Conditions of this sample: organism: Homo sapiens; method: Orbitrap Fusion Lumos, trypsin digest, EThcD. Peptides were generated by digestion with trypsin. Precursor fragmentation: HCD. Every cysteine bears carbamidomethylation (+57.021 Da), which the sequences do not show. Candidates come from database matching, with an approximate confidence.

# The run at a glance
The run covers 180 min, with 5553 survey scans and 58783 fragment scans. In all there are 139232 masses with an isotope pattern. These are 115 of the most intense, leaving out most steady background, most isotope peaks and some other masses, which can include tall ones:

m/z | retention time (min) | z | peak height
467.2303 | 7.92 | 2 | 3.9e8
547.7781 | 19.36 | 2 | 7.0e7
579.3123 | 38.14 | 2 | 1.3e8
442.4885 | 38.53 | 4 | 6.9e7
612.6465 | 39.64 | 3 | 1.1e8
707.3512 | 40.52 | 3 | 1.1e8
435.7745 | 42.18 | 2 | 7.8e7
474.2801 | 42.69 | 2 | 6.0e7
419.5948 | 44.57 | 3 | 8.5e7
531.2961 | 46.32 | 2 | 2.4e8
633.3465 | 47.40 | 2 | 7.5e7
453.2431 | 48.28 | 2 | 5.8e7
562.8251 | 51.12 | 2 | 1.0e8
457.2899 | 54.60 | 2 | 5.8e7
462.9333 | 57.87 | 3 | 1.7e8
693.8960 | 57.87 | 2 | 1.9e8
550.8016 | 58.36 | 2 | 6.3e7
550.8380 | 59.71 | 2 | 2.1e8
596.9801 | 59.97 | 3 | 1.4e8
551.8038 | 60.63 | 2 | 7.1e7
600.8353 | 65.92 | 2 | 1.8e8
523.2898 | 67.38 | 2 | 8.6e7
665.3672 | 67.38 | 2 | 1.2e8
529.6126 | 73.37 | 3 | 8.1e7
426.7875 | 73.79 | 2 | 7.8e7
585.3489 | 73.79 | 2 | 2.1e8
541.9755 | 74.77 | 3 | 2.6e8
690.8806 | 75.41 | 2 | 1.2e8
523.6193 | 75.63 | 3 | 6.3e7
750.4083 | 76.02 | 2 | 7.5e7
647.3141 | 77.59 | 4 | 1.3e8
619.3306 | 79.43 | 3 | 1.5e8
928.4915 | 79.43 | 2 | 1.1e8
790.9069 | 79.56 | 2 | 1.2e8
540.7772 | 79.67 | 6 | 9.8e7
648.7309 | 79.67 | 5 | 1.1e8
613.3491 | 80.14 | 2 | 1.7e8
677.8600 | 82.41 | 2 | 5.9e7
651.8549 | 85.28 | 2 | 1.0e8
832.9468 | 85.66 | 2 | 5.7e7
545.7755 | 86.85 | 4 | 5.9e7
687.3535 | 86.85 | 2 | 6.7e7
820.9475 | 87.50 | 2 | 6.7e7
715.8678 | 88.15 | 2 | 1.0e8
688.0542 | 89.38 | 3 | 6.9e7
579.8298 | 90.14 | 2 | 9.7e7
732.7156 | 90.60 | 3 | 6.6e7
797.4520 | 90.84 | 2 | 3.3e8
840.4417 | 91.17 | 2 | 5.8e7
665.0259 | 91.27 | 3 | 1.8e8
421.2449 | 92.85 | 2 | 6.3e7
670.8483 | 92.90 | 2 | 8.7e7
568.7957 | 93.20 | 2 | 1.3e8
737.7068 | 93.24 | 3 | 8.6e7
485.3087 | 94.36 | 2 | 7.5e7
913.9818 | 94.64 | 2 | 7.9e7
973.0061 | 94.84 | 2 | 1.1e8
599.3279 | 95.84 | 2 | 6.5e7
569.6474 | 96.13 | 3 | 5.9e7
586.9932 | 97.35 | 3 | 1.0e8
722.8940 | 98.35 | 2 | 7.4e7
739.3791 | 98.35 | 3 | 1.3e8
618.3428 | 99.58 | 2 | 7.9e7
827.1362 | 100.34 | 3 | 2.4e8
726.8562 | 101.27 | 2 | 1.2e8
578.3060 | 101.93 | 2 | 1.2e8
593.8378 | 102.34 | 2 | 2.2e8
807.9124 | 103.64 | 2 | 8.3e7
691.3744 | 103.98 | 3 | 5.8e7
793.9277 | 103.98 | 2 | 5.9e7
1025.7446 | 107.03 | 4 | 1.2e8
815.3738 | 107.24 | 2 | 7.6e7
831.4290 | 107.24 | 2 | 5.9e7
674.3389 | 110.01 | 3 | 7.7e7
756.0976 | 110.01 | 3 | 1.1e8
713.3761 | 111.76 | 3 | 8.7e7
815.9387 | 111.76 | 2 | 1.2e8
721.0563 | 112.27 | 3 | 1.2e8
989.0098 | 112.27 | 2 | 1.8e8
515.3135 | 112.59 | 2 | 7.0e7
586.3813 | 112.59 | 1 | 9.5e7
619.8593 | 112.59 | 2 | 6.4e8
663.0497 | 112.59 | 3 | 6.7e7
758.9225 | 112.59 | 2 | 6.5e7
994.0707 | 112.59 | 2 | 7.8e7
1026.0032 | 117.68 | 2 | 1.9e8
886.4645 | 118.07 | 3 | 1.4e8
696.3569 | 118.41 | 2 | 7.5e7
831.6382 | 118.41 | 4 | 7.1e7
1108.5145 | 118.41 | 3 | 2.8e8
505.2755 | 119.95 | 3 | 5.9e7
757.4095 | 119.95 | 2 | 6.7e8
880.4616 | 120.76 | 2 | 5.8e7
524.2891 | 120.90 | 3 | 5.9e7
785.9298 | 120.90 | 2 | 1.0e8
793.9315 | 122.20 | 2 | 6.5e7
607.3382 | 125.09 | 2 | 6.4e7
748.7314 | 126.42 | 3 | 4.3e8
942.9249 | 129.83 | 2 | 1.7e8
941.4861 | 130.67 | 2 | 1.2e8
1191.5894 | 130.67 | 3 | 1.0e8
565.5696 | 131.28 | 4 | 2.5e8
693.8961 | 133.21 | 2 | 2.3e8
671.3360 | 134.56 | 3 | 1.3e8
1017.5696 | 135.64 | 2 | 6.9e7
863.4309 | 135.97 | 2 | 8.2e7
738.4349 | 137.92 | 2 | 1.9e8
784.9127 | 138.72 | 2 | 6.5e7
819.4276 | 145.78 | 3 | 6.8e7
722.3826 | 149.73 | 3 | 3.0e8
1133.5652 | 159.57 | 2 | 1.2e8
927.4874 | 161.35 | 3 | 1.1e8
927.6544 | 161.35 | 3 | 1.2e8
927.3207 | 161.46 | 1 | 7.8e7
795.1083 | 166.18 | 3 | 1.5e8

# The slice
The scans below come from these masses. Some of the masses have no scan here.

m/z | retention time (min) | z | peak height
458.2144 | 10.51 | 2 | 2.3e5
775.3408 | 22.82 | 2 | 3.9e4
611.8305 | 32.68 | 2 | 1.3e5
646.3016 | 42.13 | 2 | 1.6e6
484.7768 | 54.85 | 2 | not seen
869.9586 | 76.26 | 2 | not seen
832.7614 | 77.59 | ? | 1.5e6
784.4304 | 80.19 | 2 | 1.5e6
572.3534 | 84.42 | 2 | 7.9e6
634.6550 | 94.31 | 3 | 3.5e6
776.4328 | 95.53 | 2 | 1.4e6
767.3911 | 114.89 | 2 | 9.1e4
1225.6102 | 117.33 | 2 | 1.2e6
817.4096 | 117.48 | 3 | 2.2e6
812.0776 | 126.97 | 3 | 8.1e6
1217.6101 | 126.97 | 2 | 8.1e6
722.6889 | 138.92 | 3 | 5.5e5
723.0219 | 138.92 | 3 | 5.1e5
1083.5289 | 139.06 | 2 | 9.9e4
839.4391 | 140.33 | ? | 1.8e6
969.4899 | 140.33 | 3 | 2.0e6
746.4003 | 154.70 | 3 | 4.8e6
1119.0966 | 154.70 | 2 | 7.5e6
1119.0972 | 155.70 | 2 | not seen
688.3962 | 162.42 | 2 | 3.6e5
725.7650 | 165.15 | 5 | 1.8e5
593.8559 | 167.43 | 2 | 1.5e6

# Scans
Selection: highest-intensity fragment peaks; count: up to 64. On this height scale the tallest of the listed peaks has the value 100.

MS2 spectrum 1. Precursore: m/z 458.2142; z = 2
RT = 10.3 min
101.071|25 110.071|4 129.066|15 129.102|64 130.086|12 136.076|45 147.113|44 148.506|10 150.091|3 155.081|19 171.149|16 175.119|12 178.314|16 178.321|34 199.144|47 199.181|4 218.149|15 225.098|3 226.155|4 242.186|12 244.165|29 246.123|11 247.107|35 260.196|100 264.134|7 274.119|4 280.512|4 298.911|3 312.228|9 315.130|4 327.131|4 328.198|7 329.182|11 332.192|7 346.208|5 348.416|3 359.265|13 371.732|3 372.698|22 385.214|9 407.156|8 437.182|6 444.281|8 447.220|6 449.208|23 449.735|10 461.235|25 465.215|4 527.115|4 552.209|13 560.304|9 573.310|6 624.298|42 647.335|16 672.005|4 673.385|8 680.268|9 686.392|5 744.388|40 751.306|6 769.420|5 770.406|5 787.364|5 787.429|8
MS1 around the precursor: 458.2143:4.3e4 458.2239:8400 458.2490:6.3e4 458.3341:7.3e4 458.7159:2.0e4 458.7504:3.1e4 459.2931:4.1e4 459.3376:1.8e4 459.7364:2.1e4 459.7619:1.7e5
Match: QYYDQAK
Estimated confidence: 99%
Also possible: -
Explained peaks: {"y1": 147.113, "y2": 218.149, "y3": 346.208, "y4": 461.235, "y5": 624.298, "y6": 787.364, "y1-H2O": 129.102, "y1-NH3": 130.086, "y3-H2O": 328.198, "y3-NH3": 329.182, "b2-H2O": 274.119, "b3-H2O": 437.182, "b4-H2O": 552.209, "b5-H2O": 680.268, "b6-H2O": 751.306, "a1": 101.071, "a2": 264.134, "precursor-H2O^2": 449.208, "internal DQA": 315.130, "internal YDQ": 407.156, "Imm-Y": 136.076}

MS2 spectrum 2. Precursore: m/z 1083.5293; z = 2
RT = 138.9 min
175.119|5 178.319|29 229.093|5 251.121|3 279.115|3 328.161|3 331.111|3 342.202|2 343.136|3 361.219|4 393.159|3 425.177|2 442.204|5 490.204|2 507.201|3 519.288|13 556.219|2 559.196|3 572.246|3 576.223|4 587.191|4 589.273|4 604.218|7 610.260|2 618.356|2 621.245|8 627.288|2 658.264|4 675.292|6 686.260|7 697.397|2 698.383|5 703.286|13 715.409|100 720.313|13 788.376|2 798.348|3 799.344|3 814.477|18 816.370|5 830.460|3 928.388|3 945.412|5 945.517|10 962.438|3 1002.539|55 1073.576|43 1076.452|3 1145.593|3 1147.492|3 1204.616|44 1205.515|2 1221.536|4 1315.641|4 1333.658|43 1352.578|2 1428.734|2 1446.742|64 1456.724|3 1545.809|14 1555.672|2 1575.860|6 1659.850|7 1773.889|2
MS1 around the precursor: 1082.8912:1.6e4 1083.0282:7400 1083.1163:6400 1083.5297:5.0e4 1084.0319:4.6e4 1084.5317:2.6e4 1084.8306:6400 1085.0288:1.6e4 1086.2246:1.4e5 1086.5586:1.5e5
Match: MFNNNVLEMAGMVPVGTSVR
Estimated confidence: 99%
Also possible: -
Explained peaks: {"y1": 175.119, "y3": 361.219, "y5": 519.288, "y6": 618.356, "y7": 715.409, "y8": 814.477, "y9": 945.517, "y10": 1002.539, "y11": 1073.576, "y12": 1204.616, "y13": 1333.658, "y14": 1446.742, "y15": 1545.809, "y16": 1659.850, "y17": 1773.889, "b2": 279.115, "b3": 393.159, "b4": 507.201, "b5": 621.245, "b6": 720.313, "b8": 962.438, "b11": 1221.536, "b12": 1352.578, "y7-H2O": 697.397, "y7-NH3": 698.383, "y13-H2O": 1315.641, "y14-H2O": 1428.734, "b5-NH3": 604.218, "b6-NH3": 703.286, "b7-NH3": 816.370, "b8-NH3": 945.412, "b9-NH3": 1076.452, "b10-NH3": 1147.492, "a2": 251.121, "internal NN": 229.093, "internal NNV": 328.161, "internal VLE": 342.202, "internal NNN": 343.136, "internal NNNV": 442.204, "internal FNNN": 490.204}

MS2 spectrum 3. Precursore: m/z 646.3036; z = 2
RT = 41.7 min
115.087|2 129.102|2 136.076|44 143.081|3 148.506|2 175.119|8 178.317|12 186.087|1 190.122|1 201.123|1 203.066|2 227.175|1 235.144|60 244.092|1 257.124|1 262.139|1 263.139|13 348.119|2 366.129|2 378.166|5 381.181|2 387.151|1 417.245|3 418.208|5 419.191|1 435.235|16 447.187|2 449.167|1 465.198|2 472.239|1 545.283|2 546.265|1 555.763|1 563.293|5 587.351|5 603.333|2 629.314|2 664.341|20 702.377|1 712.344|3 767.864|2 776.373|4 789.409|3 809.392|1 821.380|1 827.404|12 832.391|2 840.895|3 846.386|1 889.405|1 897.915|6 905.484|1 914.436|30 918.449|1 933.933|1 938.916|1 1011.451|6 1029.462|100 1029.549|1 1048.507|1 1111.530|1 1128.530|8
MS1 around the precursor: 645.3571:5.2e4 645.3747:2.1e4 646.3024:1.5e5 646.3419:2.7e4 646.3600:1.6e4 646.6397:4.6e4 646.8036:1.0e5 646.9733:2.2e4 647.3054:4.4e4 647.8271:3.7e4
Match: YVDSYTQPYR
Estimated confidence: 99%
Also possible: -
Explained peaks: {"y1": 175.119, "y3": 435.235, "y4": 563.293, "y5": 664.341, "y6": 827.404, "y7": 914.436, "y8": 1029.462, "y9": 1128.530, "b2": 263.139, "b3": 378.166, "b4": 465.198, "y3-NH3": 418.208, "y4-H2O": 545.283, "y4-NH3": 546.265, "y6-H2O": 809.392, "y8-H2O": 1011.451, "y9-H2O^2": 555.763, "b4-H2O": 447.187, "a2": 235.144, "internal DS": 203.066, "internal DSY-H2O": 348.119, "internal DSY": 366.129, "Imm-Y": 136.076}

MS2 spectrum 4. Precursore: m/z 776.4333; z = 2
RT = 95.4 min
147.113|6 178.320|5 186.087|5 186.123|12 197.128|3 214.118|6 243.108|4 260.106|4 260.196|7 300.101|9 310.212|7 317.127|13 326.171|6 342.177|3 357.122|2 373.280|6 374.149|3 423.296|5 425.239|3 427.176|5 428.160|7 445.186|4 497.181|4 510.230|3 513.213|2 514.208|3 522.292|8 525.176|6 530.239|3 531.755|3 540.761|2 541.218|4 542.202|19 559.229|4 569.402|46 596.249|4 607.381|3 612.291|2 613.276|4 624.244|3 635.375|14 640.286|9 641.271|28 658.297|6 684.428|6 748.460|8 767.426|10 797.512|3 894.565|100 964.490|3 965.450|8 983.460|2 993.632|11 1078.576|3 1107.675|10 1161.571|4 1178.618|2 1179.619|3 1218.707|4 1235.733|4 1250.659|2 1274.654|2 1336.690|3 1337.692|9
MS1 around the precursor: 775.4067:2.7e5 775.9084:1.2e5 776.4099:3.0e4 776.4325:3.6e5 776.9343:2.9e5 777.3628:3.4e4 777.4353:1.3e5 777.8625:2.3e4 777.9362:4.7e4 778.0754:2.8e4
Match: QGMQNVPIDPVIIK
Estimated confidence: 75%
Also possible: QGMQNVPIDPVLIK (confidence 25%)
Mass alone cannot separate the I and L versions.
Explained peaks (first sequence): {"y1": 147.113, "y2": 260.196, "y3": 373.280, "y5": 569.402, "y6": 684.428, "y7": 797.512, "y8": 894.565, "y9": 993.632, "y10": 1107.675, "y11": 1235.733, "b2": 186.087, "b3": 317.127, "b4": 445.186, "b5": 559.229, "b6": 658.297, "b9": 983.460, "y11-NH3": 1218.707, "b3-NH3": 300.101, "b4-H2O": 427.176, "b4-NH3": 428.160, "b5-H2O": 541.218, "b5-NH3": 542.202, "b6-H2O": 640.286, "b6-NH3": 641.271, "b9-H2O": 965.450, "b11-H2O": 1161.571, "b12-H2O": 1274.654, "precursor-H2O^2": 767.426, "internal NV-CO": 186.123, "internal VP": 197.128, "internal NV": 214.118, "internal QN": 243.108, "internal MQ": 260.106, "internal VPI": 310.212, "internal PID": 326.171, "internal QNV": 342.177, "internal MQN": 374.149, "internal PVII": 423.296, "internal VPID": 425.239, "internal PIDPV": 522.292, "internal PIDPVI": 635.375}

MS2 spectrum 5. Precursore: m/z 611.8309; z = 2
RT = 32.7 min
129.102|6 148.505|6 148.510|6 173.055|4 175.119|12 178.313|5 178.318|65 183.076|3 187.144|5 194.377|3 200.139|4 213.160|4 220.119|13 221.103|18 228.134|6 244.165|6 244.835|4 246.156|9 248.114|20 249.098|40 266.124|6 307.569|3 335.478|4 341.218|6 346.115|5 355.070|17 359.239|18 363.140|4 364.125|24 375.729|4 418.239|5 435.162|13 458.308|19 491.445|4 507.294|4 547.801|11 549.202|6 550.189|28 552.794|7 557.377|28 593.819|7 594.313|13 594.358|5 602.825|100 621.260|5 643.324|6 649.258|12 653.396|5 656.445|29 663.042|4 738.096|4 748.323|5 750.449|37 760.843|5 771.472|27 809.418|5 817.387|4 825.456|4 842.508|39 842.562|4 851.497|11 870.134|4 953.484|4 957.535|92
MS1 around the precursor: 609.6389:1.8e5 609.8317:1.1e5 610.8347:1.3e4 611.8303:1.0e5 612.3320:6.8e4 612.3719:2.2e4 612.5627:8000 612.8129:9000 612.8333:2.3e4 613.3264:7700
Match: QHDADVVVLAR
Estimated confidence: 99%
Also possible: -
Explained peaks: {"y1": 175.119, "y2": 246.156, "y3": 359.239, "y4": 458.308, "y5": 557.377, "y6": 656.445, "y7": 771.472, "y8": 842.508, "y9": 957.535, "y10^2": 547.801, "b2": 266.124, "b2-H2O": 248.114, "b2-NH3": 249.098, "b3-H2O": 363.140, "b3-NH3": 364.125, "b4-NH3": 435.162, "b5-H2O": 549.202, "b5-NH3": 550.189, "b6-NH3": 649.258, "b7-NH3": 748.323, "precursor-H2O^2": 602.825, "internal VL": 213.160}

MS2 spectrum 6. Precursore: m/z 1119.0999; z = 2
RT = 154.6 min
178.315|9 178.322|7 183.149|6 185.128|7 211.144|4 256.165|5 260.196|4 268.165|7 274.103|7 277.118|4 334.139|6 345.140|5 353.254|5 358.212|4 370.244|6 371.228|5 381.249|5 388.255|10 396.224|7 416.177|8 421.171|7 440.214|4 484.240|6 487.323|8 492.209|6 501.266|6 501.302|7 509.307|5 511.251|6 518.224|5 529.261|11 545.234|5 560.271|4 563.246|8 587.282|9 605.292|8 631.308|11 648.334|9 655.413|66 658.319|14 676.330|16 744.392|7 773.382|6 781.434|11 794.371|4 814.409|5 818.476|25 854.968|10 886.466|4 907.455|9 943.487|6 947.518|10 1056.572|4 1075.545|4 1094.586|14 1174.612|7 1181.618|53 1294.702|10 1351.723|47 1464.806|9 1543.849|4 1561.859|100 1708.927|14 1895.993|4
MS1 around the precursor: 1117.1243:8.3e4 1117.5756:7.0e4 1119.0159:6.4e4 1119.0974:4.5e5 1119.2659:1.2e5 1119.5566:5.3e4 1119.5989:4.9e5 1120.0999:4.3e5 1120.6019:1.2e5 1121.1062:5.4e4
Match: LAASGEFPIGISFEYPAVQLK
Estimated confidence: 99%
Also possible: -
Explained peaks: {"y2": 260.196, "y3": 388.255, "y4": 487.323, "y6": 655.413, "y7": 818.476, "y8": 947.518, "y9": 1094.586, "y10": 1181.618, "y11": 1294.702, "y12": 1351.723, "y13": 1464.806, "y14": 1561.859, "y14^2": 781.434, "y15": 1708.927, "y15^2": 854.968, "b2": 185.128, "b3": 256.165, "b6": 529.261, "b7": 676.330, "b8": 773.382, "b9": 886.466, "b10": 943.487, "b11": 1056.572, "y3-H2O": 370.244, "y3-NH3": 371.228, "y14-H2O": 1543.849, "b6-H2O": 511.251, "b7-H2O": 658.319, "a6": 501.266, "a7": 648.334, "internal PI-CO": 183.149, "internal PI": 211.144, "internal PIG": 268.165, "internal SGE": 274.103, "internal EF": 277.118, "internal GEF": 334.139, "internal ASGE": 345.140, "internal FPI": 358.212, "internal PIGI": 381.249, "internal PAVQ": 396.224, "internal SGEF": 421.171, "internal PAVQL": 509.307}

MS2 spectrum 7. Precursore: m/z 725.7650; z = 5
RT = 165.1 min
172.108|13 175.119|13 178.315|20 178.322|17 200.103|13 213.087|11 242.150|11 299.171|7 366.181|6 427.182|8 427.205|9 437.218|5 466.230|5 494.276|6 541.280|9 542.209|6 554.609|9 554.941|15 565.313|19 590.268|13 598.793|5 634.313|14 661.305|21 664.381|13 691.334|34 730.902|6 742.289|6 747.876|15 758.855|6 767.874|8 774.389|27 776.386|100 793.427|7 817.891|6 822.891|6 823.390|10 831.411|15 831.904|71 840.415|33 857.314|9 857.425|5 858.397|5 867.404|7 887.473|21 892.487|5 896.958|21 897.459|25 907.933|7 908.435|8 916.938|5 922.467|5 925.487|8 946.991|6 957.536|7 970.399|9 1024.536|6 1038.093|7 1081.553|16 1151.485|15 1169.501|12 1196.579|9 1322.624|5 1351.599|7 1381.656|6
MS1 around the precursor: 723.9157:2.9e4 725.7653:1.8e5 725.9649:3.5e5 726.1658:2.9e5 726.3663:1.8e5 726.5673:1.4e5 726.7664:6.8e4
Match: QAPDVDDAEDLKAFFAVIQGLNADGHLLAYHDR
Estimated confidence: 90%
Also possible: -
Explained peaks: {"y1": 175.119, "y3": 427.205, "y4": 590.268, "y5": 661.305, "y6": 774.389, "y7": 887.473, "y8": 1024.536, "y9": 1081.553, "y9^2": 541.280, "y10": 1196.579, "y10^2": 598.793, "y11^2": 634.313, "y12": 1381.656, "y12^2": 691.334, "y13^2": 747.876, "y14^2": 776.386, "y15^2": 840.415, "y16^2": 896.958, "b2": 200.103, "b11": 1169.501, "b16^2": 867.404, "b17^2": 916.938, "y14-NH3^2": 767.874, "y15-H2O^2": 831.411, "y15-NH3^2": 831.904, "b11-H2O": 1151.485, "b13-NH3": 1351.599, "b16-H2O^2": 858.397, "b17-H2O^2": 907.933, "a2": 172.108, "internal PD": 213.087, "internal IQ": 242.150, "internal IQG": 299.171, "internal AFF": 366.181, "internal PDVD": 427.182, "internal AFFA": 437.218, "internal KAFF": 494.276, "internal PDVDD": 542.209, "y16^2 M+1": 897.459, "b17-H2O^2 M+1": 908.435}

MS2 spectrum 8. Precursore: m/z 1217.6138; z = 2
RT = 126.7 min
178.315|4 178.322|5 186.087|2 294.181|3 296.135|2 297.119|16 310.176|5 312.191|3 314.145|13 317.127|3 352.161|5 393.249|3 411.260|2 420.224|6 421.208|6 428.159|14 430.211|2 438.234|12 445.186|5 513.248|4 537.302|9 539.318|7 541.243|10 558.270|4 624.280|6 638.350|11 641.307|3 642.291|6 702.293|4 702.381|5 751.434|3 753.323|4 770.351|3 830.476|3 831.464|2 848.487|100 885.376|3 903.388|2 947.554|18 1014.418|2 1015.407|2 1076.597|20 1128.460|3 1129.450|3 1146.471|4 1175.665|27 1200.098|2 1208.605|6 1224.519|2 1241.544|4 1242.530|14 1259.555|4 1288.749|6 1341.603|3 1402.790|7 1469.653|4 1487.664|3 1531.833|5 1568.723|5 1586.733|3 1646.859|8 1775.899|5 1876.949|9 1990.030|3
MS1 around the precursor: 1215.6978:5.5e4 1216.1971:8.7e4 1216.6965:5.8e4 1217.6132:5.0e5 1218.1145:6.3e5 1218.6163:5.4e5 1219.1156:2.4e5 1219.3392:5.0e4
Match: QGQMLTEDENIVEVPLTVQYK
Estimated confidence: 99%
Also possible: -
Explained peaks: {"y2": 310.176, "y3": 438.234, "y4": 537.302, "y5": 638.350, "y6": 751.434, "y7": 848.487, "y8": 947.554, "y9": 1076.597, "y10": 1175.665, "y11": 1288.749, "y12": 1402.790, "y13": 1531.833, "y14": 1646.859, "y15": 1775.899, "y16": 1876.949, "y17": 1990.030, "b2": 186.087, "b3": 314.145, "b4": 445.186, "b5": 558.270, "b8": 903.388, "b10": 1146.471, "b11": 1259.555, "b13": 1487.664, "b14": 1586.733, "y3-H2O": 420.224, "y3-NH3": 421.208, "y7-H2O": 830.476, "y7-NH3": 831.464, "b3-H2O": 296.135, "b3-NH3": 297.119, "b4-NH3": 428.159, "b5-NH3": 541.243, "b6-H2O": 641.307, "b6-NH3": 642.291, "b7-H2O": 770.351, "b8-H2O": 885.376, "b9-H2O": 1014.418, "b9-NH3": 1015.407, "b10-H2O": 1128.460, "b10-NH3": 1129.450, "b11-H2O": 1241.544, "b11-NH3": 1242.530, "b12-NH3": 1341.603, "b13-H2O": 1469.653, "b14-H2O": 1568.723, "precursor-H2O^2": 1208.605, "internal PLT-H2O": 294.181, "internal PLT": 312.191, "internal GQM": 317.127, "internal VPLT": 411.260, "internal GQML": 430.211, "internal PLTVQ": 539.318, "internal PLTVQY": 702.381}

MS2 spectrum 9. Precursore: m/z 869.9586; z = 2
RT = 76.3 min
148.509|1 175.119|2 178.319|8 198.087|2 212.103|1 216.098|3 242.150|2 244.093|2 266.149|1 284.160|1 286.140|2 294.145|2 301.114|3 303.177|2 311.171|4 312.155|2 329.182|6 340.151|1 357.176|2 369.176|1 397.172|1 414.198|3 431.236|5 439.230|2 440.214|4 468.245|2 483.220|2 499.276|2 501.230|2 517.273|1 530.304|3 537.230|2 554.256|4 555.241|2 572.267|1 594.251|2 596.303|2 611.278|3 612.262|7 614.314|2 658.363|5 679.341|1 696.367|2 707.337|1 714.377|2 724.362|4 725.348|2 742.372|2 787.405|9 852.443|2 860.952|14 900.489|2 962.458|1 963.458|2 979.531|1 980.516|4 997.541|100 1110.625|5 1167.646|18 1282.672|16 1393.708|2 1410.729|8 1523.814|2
Match: QSLQDGLPIEQVQQR
Estimated confidence: 70%
Also possible: QSLQDGLPLEQVQQR (confidence 30%)
Mass alone cannot separate the I and L versions.
Explained peaks (first sequence): {"y1": 175.119, "y2": 303.177, "y3": 431.236, "y4": 530.304, "y5": 658.363, "y6": 787.405, "y7": 900.489, "y8": 997.541, "y8^2": 499.276, "y9": 1110.625, "y10": 1167.646, "y11": 1282.672, "y12": 1410.729, "y13": 1523.814, "b2": 216.098, "b3": 329.182, "b5": 572.267, "b7": 742.372, "y8-H2O": 979.531, "y8-NH3": 980.516, "y12-NH3": 1393.708, "b2-H2O": 198.087, "b3-H2O": 311.171, "b3-NH3": 312.155, "b4-H2O": 439.230, "b4-NH3": 440.214, "b5-H2O": 554.256, "b5-NH3": 555.241, "b6-H2O": 611.278, "b6-NH3": 612.262, "b7-H2O": 724.362, "b7-NH3": 725.348, "a7": 714.377, "precursor-H2O^2": 860.952, "internal LQ": 242.150, "internal QD": 244.093, "internal DGL": 286.140, "internal QDG": 301.114, "internal LQD": 357.176, "internal LQDG": 414.198, "internal PIEQ": 468.245}

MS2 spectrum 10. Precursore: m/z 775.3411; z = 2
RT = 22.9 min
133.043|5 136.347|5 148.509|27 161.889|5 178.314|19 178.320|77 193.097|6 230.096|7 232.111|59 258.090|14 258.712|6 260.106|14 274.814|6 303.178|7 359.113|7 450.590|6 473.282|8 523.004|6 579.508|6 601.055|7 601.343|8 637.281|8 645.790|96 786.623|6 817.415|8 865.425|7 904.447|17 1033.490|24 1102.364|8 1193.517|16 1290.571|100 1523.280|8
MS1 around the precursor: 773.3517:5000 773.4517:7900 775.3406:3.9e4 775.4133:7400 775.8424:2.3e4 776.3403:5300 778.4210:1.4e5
Match: CVPCESSQ(deam)QAVQR
Estimated confidence: 90%
Also possible: CVPCESSQQ(deam)AVQR (confidence 5%)
The peaks do not settle the modification site.
Explained peaks (first sequence): {"y2": 303.178, "y4": 473.282, "y5": 601.343, "y7": 817.415, "y8": 904.447, "y9": 1033.490, "y10": 1193.517, "y11": 1290.571, "y11^2": 645.790, "b2": 260.106, "y11-NH3^2": 637.281, "a1": 133.043, "a2": 232.111, "internal PC-CO": 230.096, "internal PC": 258.090}

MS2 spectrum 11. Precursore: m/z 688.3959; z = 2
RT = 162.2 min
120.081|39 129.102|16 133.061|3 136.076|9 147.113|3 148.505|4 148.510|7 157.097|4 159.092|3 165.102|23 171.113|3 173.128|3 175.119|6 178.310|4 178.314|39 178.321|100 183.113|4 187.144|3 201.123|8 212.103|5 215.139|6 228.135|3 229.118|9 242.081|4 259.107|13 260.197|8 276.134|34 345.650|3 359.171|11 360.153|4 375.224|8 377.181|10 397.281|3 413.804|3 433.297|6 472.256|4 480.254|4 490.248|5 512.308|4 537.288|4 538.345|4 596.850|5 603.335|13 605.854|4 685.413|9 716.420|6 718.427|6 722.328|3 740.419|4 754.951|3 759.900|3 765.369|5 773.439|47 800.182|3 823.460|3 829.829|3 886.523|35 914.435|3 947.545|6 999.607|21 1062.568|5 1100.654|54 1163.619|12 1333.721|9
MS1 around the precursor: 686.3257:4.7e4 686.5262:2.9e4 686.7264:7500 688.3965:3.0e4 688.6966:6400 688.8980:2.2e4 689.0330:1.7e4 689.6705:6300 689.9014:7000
Match: FQTLLGLLDDLK
Estimated confidence: 99%
Also possible: -
Explained peaks: {"y1": 147.113, "y2": 260.197, "y3": 375.224, "y4": 490.248, "y5": 603.335, "y6": 716.420, "y7": 773.439, "y9": 999.607, "y10": 1100.654, "b2": 276.134, "b3": 377.181, "y1-H2O": 129.102, "y11-H2O^2": 605.854, "b2-NH3": 259.107, "b3-H2O": 359.171, "b3-NH3": 360.153, "b4-H2O": 472.256, "internal LG": 171.113, "internal TL-CO": 187.144, "internal LD-CO": 201.123, "internal TL": 215.139, "internal LD": 229.118, "internal LLGL": 397.281, "Imm-F": 120.081}

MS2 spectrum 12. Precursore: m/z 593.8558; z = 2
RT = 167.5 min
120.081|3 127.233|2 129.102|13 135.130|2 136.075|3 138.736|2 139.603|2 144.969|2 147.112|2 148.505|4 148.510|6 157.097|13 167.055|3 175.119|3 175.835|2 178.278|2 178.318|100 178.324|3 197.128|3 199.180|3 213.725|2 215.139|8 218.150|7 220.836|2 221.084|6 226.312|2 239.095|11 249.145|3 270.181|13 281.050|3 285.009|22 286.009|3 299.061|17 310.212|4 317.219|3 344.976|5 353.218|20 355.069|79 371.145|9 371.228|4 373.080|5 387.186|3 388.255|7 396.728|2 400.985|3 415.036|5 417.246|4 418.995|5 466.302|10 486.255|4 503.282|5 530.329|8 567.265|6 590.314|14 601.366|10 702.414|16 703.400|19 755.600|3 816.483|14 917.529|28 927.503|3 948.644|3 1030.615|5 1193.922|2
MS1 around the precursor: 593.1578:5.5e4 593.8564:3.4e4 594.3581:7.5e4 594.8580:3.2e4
Match: (carb)-LITLISDAVAK
Estimated confidence: 85%
Also possible: something unlisted (confidence 15%)
Explained peaks: {"y1": 147.112, "y2": 218.150, "y3": 317.219, "y4": 388.255, "y5": 503.282, "y6": 590.314, "y7": 703.400, "y8": 816.483, "y9": 917.529, "y10": 1030.615, "b1": 157.097, "b2": 270.181, "b3": 371.228, "y5-NH3": 486.255, "b3-H2O": 353.218, "b4-H2O": 466.302, "a1": 129.102, "internal ISDA": 387.186}

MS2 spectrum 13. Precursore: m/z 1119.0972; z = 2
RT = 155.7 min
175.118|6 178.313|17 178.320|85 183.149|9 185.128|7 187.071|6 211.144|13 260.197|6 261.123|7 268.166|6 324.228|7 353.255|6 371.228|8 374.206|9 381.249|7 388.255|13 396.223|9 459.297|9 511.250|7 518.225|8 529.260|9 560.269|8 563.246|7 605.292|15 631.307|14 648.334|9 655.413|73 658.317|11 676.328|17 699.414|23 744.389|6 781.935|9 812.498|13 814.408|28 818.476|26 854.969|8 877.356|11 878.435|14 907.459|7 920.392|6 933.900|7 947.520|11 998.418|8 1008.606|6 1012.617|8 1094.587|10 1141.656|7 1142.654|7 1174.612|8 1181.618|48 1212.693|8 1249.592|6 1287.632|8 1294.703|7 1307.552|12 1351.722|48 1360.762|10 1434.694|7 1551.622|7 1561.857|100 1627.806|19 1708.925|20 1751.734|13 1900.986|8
Same precursor as scan 6. The peaks in common include scan 6's y8, y9, y10, y11, y12, y14, y15 and y15^2.
Match: LAASGEFPIGISFEYPAVQLK
Estimated confidence: 99%
Also possible: -
Explained peaks: {"y2": 260.197, "y3": 388.255, "y6": 655.413, "y7": 818.476, "y8": 947.520, "y9": 1094.587, "y10": 1181.618, "y11": 1294.703, "y12": 1351.722, "y14": 1561.857, "y15": 1708.925, "y15^2": 854.969, "b2": 185.128, "b6": 529.260, "b7": 676.328, "y3-NH3": 371.228, "b6-H2O": 511.250, "b7-H2O": 658.317, "a7": 648.334, "internal PI-CO": 183.149, "internal GE": 187.071, "internal PI": 211.144, "internal PIG": 268.166, "internal PIGI": 381.249, "internal PAVQ": 396.223}
Likely interfering peptide: YPIISIEDGLDESDWDGWK [z=2] - b2 261.123, b3 374.206, y11 1307.552, y13 1551.622, y15 1751.734

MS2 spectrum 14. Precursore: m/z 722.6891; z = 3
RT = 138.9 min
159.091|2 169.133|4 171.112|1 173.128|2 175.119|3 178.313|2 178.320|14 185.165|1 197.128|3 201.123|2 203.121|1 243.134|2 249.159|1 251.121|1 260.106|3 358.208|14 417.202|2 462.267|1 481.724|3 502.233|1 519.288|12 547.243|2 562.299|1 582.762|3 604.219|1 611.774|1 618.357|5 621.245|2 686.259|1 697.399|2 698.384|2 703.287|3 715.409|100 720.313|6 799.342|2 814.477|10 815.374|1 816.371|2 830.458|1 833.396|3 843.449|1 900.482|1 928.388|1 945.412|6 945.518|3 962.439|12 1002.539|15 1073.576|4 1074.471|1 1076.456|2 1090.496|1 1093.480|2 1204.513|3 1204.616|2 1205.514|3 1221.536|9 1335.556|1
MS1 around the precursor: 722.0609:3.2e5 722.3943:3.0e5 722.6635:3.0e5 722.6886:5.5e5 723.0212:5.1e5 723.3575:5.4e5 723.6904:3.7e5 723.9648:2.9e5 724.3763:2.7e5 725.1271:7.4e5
The same neutral mass as scan 2, at another charge and at about the same time. Shared peaks include that scan's y5, y6, y7, y8, y9, y10, y11 and y12.
Match: MFNNNVLEMAGMVPVGTSVR
Estimated confidence: 99%
Also possible: -
Explained peaks: {"y1": 175.119, "y4": 462.267, "y5": 519.288, "y6": 618.357, "y7": 715.409, "y7^2": 358.208, "y8": 814.477, "y9": 945.518, "y10": 1002.539, "y11": 1073.576, "y12": 1204.616, "b5": 621.245, "b6": 720.313, "b7": 833.396, "b8": 962.439, "b9": 1093.480, "b11": 1221.536, "y7-H2O": 697.399, "y7-NH3": 698.384, "b5-NH3": 604.219, "b6-NH3": 703.287, "b7-NH3": 816.371, "b8-NH3": 945.412, "b9-NH3": 1076.456, "b11-NH3": 1204.513, "b12-NH3": 1335.556, "a2": 251.121, "internal VP-CO": 169.133, "internal VP": 197.128, "internal LE": 243.134, "internal MAG": 260.106, "b11-NH3 M+1": 1205.514}

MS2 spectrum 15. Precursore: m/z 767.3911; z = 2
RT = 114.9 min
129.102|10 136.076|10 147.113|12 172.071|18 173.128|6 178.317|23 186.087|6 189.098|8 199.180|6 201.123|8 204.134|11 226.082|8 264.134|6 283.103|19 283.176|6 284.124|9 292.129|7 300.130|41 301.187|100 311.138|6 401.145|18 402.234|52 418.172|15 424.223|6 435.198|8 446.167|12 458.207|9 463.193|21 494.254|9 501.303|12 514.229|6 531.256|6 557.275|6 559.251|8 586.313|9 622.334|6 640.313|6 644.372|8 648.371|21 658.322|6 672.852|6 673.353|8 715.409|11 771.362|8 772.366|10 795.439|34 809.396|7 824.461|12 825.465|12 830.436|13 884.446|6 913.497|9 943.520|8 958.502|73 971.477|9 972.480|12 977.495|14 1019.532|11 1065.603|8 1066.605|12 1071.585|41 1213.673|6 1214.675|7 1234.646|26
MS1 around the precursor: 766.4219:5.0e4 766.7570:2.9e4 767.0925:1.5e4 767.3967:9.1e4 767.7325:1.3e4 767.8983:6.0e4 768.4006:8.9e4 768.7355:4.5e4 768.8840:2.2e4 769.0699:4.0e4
Match: GNQYIYFFVTPGK
Estimated confidence: 99%
Also possible: -
Explained peaks: {"y1": 147.113, "y2": 204.134, "y3": 301.187, "y4": 402.234, "y5": 501.303, "y6": 648.371, "y7": 795.439, "y8": 958.502, "y9": 1071.585, "y10": 1234.646, "b2": 172.071, "b3": 300.130, "b4": 463.193, "y1-H2O": 129.102, "y3-H2O": 283.176, "y11-H2O^2": 672.852, "b3-NH3": 283.103, "b4-NH3": 446.167, "b5-NH3": 559.251, "a4": 435.198, "internal VT-CO": 173.128, "internal VT": 201.123, "internal QY-CO": 264.134, "internal QY": 292.129, "internal YF": 311.138, "internal IYF": 424.223, "internal YFF": 458.207, "internal YFFV": 557.275, "Imm-Y": 136.076, "y11-H2O^2 M+1": 673.353}

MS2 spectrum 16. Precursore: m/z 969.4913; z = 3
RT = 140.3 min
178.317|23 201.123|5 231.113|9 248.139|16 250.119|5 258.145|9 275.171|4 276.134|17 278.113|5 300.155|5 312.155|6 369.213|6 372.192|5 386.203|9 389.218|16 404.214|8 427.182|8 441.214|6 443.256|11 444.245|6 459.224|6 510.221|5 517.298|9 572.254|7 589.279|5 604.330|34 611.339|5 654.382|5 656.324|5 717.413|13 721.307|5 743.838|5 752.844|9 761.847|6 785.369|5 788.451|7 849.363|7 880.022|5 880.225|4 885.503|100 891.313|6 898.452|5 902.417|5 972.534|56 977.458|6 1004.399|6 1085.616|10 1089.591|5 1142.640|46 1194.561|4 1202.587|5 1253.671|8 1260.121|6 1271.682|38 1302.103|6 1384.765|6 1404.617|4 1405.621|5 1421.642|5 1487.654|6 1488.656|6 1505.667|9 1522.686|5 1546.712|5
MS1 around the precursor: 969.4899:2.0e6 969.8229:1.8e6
Match: QFLSMMEKPDVDTIEGLSPAISIEQK
Estimated confidence: 99%
Also possible: -
Explained peaks: {"y2": 275.171, "y3": 404.214, "y4": 517.298, "y5": 604.330, "y6": 717.413, "y7": 788.451, "y8": 885.503, "y8^2": 443.256, "y9": 972.534, "y10": 1085.616, "y11": 1142.640, "y12": 1271.682, "y13": 1384.765, "b2": 276.134, "b3": 389.218, "b12": 1421.642, "b13": 1522.686, "b13^2": 761.847, "y2-NH3": 258.145, "y3-H2O": 386.203, "y12-H2O": 1253.671, "b3-NH3": 372.192, "b4-NH3": 459.224, "b5-H2O": 589.279, "b6-NH3": 721.307, "b7-H2O": 849.363, "b8-H2O": 977.458, "b12-NH3": 1404.617, "b13-NH3": 1505.667, "b13-H2O^2": 752.844, "b16-H2O^2": 902.417, "a2": 248.139, "internal LS": 201.123, "internal IEG": 300.155, "internal PDV": 312.155, "internal LSPA": 369.213, "internal PDVD": 427.182, "internal PAISIE": 611.339, "b12-NH3 M+1": 1405.621}

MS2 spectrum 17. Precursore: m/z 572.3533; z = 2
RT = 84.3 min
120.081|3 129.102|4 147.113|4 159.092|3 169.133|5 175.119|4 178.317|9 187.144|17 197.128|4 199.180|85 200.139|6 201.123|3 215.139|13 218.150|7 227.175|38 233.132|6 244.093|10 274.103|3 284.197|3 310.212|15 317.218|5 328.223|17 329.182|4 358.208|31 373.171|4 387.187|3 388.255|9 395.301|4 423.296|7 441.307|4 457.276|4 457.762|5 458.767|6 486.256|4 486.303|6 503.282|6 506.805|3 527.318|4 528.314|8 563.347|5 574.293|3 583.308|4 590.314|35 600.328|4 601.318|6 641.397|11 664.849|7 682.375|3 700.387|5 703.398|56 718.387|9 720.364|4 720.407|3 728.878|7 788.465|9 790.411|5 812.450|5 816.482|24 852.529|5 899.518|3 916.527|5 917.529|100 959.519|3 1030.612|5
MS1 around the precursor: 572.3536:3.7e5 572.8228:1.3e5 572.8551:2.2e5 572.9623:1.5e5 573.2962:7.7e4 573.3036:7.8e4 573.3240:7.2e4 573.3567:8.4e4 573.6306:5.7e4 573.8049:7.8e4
Compared with scan 12, this peptide measures about 43.01 Da lighter. The peaks in common include scan 12's y3, y4, y5, y6, y7, y8, y9 and y10. Shifted by that mass: scan 12's b2 to 227.175, b3 to 328.223.
Match: LITLISDAVAK
Estimated confidence: 99%
Also possible: -
Explained peaks: {"y1": 147.113, "y2": 218.150, "y3": 317.218, "y4": 388.255, "y5": 503.282, "y6": 590.314, "y7": 703.398, "y8": 816.482, "y9": 917.529, "y10": 1030.612, "b2": 227.175, "b3": 328.223, "b4": 441.307, "y1-H2O": 129.102, "y2-H2O": 200.139, "y2-NH3": 201.123, "y5-NH3": 486.256, "y9-H2O": 899.518, "y10-H2O^2": 506.805, "b3-H2O": 310.212, "b4-H2O": 423.296, "a2": 199.180, "precursor-H2O^2": 563.347, "internal IT-CO": 187.144, "internal IT-H2O": 197.128, "internal IT": 215.139, "internal SDA": 274.103, "internal SDAV": 373.171, "internal ISDA": 387.187}
Likely interfering peptide: AGDLFLAVPGGK [z=2] - b3 244.093, y4 358.208, y5 457.276, y6 528.314, y7 641.397, y8 788.465

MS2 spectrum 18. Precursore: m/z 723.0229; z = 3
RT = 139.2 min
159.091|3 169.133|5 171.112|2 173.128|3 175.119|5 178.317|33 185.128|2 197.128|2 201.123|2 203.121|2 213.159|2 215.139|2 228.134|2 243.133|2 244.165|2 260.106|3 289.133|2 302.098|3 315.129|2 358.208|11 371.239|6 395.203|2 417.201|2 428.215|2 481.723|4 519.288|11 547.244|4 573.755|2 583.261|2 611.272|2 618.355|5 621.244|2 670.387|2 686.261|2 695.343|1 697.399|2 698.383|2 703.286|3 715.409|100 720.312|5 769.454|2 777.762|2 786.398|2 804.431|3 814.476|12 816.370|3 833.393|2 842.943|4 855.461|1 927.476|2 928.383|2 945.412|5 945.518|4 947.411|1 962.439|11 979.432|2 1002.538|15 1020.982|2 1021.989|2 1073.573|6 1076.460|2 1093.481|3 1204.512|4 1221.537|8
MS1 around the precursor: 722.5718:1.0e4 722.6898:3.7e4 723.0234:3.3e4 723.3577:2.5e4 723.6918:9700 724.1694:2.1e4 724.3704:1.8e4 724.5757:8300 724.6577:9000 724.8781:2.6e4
Match: MFNNNVLEMAGMVPVGTSVR picked at isotope +1
Estimated confidence: 99%
Also possible: -
Explained peaks: {"y1": 175.119, "y5": 519.288, "y6": 618.355, "y7": 715.409, "y7^2": 358.208, "y8": 814.476, "y9": 945.518, "y10": 1002.538, "y11": 1073.573, "b5": 621.244, "b6": 720.312, "b7": 833.393, "b8": 962.439, "b9": 1093.481, "b11": 1221.537, "y7-H2O": 697.399, "y7-NH3": 698.383, "b6-NH3": 703.286, "b7-NH3": 816.370, "b8-NH3": 945.412, "b9-NH3": 1076.460, "b11-NH3": 1204.512, "internal VP-CO": 169.133, "internal VP": 197.128, "internal VL": 213.159, "internal LE-CO": 215.139, "internal LE": 243.133, "internal MAG": 260.106}

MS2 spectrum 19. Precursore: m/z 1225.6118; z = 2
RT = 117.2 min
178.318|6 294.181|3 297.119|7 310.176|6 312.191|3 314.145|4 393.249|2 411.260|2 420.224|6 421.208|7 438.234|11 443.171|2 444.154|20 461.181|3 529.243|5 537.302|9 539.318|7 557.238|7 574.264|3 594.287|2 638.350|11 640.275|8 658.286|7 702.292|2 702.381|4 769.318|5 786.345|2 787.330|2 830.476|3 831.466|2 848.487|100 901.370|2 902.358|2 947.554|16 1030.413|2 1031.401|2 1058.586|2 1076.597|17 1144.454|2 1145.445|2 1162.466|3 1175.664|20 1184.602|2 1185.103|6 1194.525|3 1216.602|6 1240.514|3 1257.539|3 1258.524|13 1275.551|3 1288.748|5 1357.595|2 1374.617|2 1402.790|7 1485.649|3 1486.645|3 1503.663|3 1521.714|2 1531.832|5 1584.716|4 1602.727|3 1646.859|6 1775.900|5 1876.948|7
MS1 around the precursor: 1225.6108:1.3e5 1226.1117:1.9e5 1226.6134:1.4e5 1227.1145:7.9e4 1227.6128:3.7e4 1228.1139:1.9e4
Relative to scan 8, the neutral mass is about 16.00 Da heavier. Recurring here: that scan's y9, y10, y11, y12, y13, y14, y15 and y16. Shifted by that mass: scan 8's b4 to 461.181, b5 to 574.264, b10 to 1162.466, b11 to 1275.551, b13 to 1503.663.
Match: QGQM(ox)LTEDENIVEVPLTVQYK
Estimated confidence: 99%
Also possible: -
Explained peaks: {"y2": 310.176, "y3": 438.234, "y4": 537.302, "y5": 638.350, "y7": 848.487, "y8": 947.554, "y9": 1076.597, "y10": 1175.664, "y11": 1288.748, "y12": 1402.790, "y13": 1531.832, "y14": 1646.859, "y15": 1775.900, "y16": 1876.948, "b3": 314.145, "b4": 461.181, "b5": 574.264, "b10": 1162.466, "b11": 1275.551, "b12": 1374.617, "b13": 1503.663, "b14": 1602.727, "y3-H2O": 420.224, "y3-NH3": 421.208, "y7-H2O": 830.476, "y7-NH3": 831.466, "y9-H2O": 1058.586, "b3-NH3": 297.119, "b4-H2O": 443.171, "b4-NH3": 444.154, "b5-NH3": 557.238, "b6-NH3": 658.286, "b7-H2O": 786.345, "b7-NH3": 787.330, "b8-H2O": 901.370, "b8-NH3": 902.358, "b9-H2O": 1030.413, "b9-NH3": 1031.401, "b10-H2O": 1144.454, "b10-NH3": 1145.445, "b11-H2O": 1257.539, "b11-NH3": 1258.524, "b12-NH3": 1357.595, "b13-H2O": 1485.649, "b13-NH3": 1486.645, "b14-H2O": 1584.716, "precursor-H2O^2": 1216.602, "internal PLT-H2O": 294.181, "internal PLT": 312.191, "internal VPLT": 411.260, "internal PLTVQ": 539.318, "internal PLTVQY": 702.381}

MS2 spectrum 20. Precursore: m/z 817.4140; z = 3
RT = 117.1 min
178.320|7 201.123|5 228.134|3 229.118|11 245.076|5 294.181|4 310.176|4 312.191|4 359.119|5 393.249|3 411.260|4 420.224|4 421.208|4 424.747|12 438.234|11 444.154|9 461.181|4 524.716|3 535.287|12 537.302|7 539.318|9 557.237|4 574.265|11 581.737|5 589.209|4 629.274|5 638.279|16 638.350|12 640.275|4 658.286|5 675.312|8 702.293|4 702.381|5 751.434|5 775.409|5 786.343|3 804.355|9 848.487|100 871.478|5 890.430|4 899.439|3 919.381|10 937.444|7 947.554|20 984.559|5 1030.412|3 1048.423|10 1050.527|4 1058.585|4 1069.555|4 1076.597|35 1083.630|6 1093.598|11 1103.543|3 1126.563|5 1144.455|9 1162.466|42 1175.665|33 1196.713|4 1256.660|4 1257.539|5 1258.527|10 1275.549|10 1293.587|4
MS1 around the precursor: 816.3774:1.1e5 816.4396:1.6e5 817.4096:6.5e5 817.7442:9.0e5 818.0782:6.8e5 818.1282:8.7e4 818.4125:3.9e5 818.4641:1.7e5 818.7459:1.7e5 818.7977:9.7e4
The same neutral mass as scan 19, at another charge and at about the same time. The peaks in common include that scan's y2, y3, y4, y5, y7, y8, y9 and y10.
Match: QGQM(ox)LTEDENIVEVPLTVQYK
Estimated confidence: 90%
Also possible: -
Explained peaks: {"y2": 310.176, "y3": 438.234, "y4": 537.302, "y5": 638.350, "y6": 751.434, "y7": 848.487, "y7^2": 424.747, "y8": 947.554, "y9": 1076.597, "y10": 1175.665, "b4": 461.181, "b5": 574.265, "b6": 675.312, "b7": 804.355, "b8": 919.381, "b9": 1048.423, "b10": 1162.466, "b11": 1275.549, "y3-H2O": 420.224, "y3-NH3": 421.208, "y9-H2O": 1058.585, "b4-NH3": 444.154, "b5-NH3": 557.237, "b6-NH3": 658.286, "b7-H2O": 786.343, "b9-H2O": 1030.412, "b10-H2O": 1144.455, "b11-H2O": 1257.539, "b11-NH3": 1258.527, "internal TV": 201.123, "internal NI": 228.134, "internal VE": 229.118, "internal ED": 245.076, "internal PLT-H2O": 294.181, "internal PLT": 312.191, "internal DEN": 359.119, "internal VPLT": 411.260, "internal PLTVQ": 539.318, "internal PLTVQY": 702.381}

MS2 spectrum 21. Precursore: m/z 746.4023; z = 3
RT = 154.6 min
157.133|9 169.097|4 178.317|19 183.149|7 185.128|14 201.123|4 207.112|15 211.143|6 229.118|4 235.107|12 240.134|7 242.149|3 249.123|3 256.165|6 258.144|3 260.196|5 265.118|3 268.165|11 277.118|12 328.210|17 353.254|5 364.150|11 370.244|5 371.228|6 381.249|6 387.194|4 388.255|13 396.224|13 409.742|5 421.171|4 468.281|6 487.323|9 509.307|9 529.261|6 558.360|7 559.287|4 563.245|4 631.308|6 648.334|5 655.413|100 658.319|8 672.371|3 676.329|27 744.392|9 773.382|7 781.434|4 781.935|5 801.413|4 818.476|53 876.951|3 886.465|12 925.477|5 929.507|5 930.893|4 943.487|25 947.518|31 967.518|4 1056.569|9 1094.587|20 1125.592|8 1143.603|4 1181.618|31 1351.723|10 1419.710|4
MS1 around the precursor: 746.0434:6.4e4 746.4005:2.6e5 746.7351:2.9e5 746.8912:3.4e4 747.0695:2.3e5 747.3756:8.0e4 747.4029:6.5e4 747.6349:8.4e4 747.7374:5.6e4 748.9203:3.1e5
The same neutral mass as scan 6, in a different charge state and at about the same time. The peaks in common include scan 6's y4, y6, y7, y8, y9, y10, y12 and y14^2.
Match: LAASGEFPIGISFEYPAVQLK
Estimated confidence: 99%
Also possible: -
Explained peaks: {"y2": 260.196, "y3": 388.255, "y4": 487.323, "y5": 558.360, "y6": 655.413, "y6^2": 328.210, "y7": 818.476, "y7^2": 409.742, "y8": 947.518, "y9": 1094.587, "y10": 1181.618, "y12": 1351.723, "y14^2": 781.434, "b2": 185.128, "b3": 256.165, "b6": 529.261, "b7": 676.329, "b8": 773.382, "b9": 886.465, "b10": 943.487, "b11": 1056.569, "b12": 1143.603, "b14": 1419.710, "y3-H2O": 370.244, "y3-NH3": 371.228, "y8-H2O": 929.507, "b7-H2O": 658.319, "b10-H2O": 925.477, "b12-H2O": 1125.592, "a2": 157.133, "a7": 648.334, "internal PA": 169.097, "internal PI-CO": 183.149, "internal IS": 201.123, "internal SF-CO": 207.112, "internal PI": 211.143, "internal SF": 235.107, "internal GIS-H2O": 240.134, "internal QL": 242.149, "internal EF-CO": 249.123, "internal GIS": 258.144, "internal PIG": 268.165, "internal EF": 277.118, "internal SFE": 364.150, "internal PIGI": 381.249, "internal PAVQ": 396.224, "internal SGEF": 421.171, "internal PIGIS": 468.281, "internal PAVQL": 509.307, "y14^2 M+1": 781.935}

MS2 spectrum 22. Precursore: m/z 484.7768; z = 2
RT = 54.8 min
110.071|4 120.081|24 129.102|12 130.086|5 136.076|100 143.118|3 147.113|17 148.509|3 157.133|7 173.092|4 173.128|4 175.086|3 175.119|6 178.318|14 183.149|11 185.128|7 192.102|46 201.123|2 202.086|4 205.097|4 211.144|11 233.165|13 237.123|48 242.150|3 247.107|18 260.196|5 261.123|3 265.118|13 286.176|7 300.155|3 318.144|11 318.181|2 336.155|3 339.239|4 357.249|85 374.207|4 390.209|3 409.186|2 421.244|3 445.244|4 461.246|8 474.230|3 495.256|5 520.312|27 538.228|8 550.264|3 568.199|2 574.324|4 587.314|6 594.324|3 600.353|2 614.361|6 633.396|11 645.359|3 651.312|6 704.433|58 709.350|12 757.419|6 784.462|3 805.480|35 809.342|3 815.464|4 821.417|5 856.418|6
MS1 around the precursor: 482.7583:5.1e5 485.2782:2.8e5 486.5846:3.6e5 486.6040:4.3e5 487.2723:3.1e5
Match: YTALYPIK
Estimated confidence: 99%
Also possible: -
Explained peaks: {"y1": 147.113, "y2": 260.196, "y3": 357.249, "y4": 520.312, "y5": 633.396, "y6": 704.433, "y7": 805.480, "b2": 265.118, "b3": 336.155, "b6": 709.350, "y1-H2O": 129.102, "y1-NH3": 130.086, "y3-H2O": 339.239, "b2-H2O": 247.107, "b3-H2O": 318.144, "a2": 237.123, "internal AL-CO": 157.133, "internal TA": 173.092, "internal PI-CO": 183.149, "internal AL": 185.128, "internal PI": 211.144, "internal YP": 261.123, "internal TAL": 286.176, "internal LYP": 374.207, "internal ALYP": 445.244, "Imm-Y": 136.076}
Likely interfering peptide: FGLLEM(ox)SR [z=2] - y1 175.119, b2 205.097, b3 318.181, y3 409.186, y4 538.228, y5 651.312, y7 821.417

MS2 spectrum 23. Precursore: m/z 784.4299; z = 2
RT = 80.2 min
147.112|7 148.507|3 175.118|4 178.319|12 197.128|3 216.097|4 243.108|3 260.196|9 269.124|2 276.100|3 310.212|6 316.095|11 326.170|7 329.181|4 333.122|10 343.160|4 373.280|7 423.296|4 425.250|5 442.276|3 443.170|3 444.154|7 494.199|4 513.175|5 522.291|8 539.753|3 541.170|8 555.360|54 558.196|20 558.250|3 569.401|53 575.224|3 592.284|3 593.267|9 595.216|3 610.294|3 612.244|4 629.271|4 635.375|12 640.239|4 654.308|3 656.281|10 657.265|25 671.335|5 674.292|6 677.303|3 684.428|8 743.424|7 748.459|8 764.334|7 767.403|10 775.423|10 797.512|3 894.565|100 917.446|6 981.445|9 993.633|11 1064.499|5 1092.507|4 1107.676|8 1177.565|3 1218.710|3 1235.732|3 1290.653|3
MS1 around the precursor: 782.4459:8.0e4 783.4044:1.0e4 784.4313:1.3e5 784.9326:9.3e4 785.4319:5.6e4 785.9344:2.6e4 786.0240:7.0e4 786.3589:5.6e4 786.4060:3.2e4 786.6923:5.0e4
Match: QGM(ox)QNVPIDPVIIK
Estimated confidence: 75%
Also possible: QGM(ox)QNVPIDPVLIK (confidence 25%)
Mass alone cannot separate the I and L versions.
Explained peaks (first sequence): {"y1": 147.112, "y2": 260.196, "y3": 373.280, "y5": 569.401, "y6": 684.428, "y7": 797.512, "y8": 894.565, "y9": 993.633, "y10": 1107.676, "y11": 1235.732, "b3": 333.122, "b5": 575.224, "b6": 674.292, "y11-NH3": 1218.710, "b3-CH4SO": 269.124, "b3-NH3": 316.095, "b4-H2O": 443.170, "b4-NH3": 444.154, "b5-NH3": 558.196, "b6-CH4SO": 610.294, "b6-H2O": 656.281, "b6-NH3": 657.265, "b9-H2O": 981.445, "b11-H2O": 1177.565, "b12-H2O": 1290.653, "precursor-H2O^2": 775.423, "internal VP": 197.128, "internal QN": 243.108, "internal M(ox)Q": 276.100, "internal VPI": 310.212, "internal PID": 326.170, "internal PVII": 423.296, "internal PIDPV": 522.291, "internal PIDPVI": 635.375}

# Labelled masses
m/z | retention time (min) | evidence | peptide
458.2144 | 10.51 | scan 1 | QYYDQAK
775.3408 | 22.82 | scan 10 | CVPCESSQ(deam)QAVQR (site uncertain)
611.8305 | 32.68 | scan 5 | QHDADVVVLAR
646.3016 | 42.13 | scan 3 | YVDSYTQPYR
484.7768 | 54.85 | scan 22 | YTALYPIK
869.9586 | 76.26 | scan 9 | QSLQDGLPIEQVQQR (I or L uncertain)
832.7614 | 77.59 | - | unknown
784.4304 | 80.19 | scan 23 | QGM(ox)QNVPIDPVIIK (I or L uncertain)
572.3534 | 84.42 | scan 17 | LITLISDAVAK
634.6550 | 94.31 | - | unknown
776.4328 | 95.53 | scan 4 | QGMQNVPIDPVIIK (I or L uncertain)
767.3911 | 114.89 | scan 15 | GNQYIYFFVTPGK
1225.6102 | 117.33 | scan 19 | QGQM(ox)LTEDENIVEVPLTVQYK
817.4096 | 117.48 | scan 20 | QGQM(ox)LTEDENIVEVPLTVQYK
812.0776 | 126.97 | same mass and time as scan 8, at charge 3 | QGQMLTEDENIVEVPLTVQYK
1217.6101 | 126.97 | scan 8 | QGQMLTEDENIVEVPLTVQYK
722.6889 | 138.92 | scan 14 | MFNNNVLEMAGMVPVGTSVR
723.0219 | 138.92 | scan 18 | MFNNNVLEMAGMVPVGTSVR picked at isotope +1
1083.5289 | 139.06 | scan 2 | MFNNNVLEMAGMVPVGTSVR
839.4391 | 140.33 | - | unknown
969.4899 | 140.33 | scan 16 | QFLSMMEKPDVDTIEGLSPAISIEQK
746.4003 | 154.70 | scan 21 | LAASGEFPIGISFEYPAVQLK
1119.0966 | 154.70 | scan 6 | LAASGEFPIGISFEYPAVQLK
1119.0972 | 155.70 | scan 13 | LAASGEFPIGISFEYPAVQLK
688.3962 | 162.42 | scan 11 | FQTLLGLLDDLK
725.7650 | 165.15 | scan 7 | QAPDVDDAEDLKAFFAVIQGLNADGHLLAYHDR
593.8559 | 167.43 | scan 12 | (carb)-LITLISDAVAK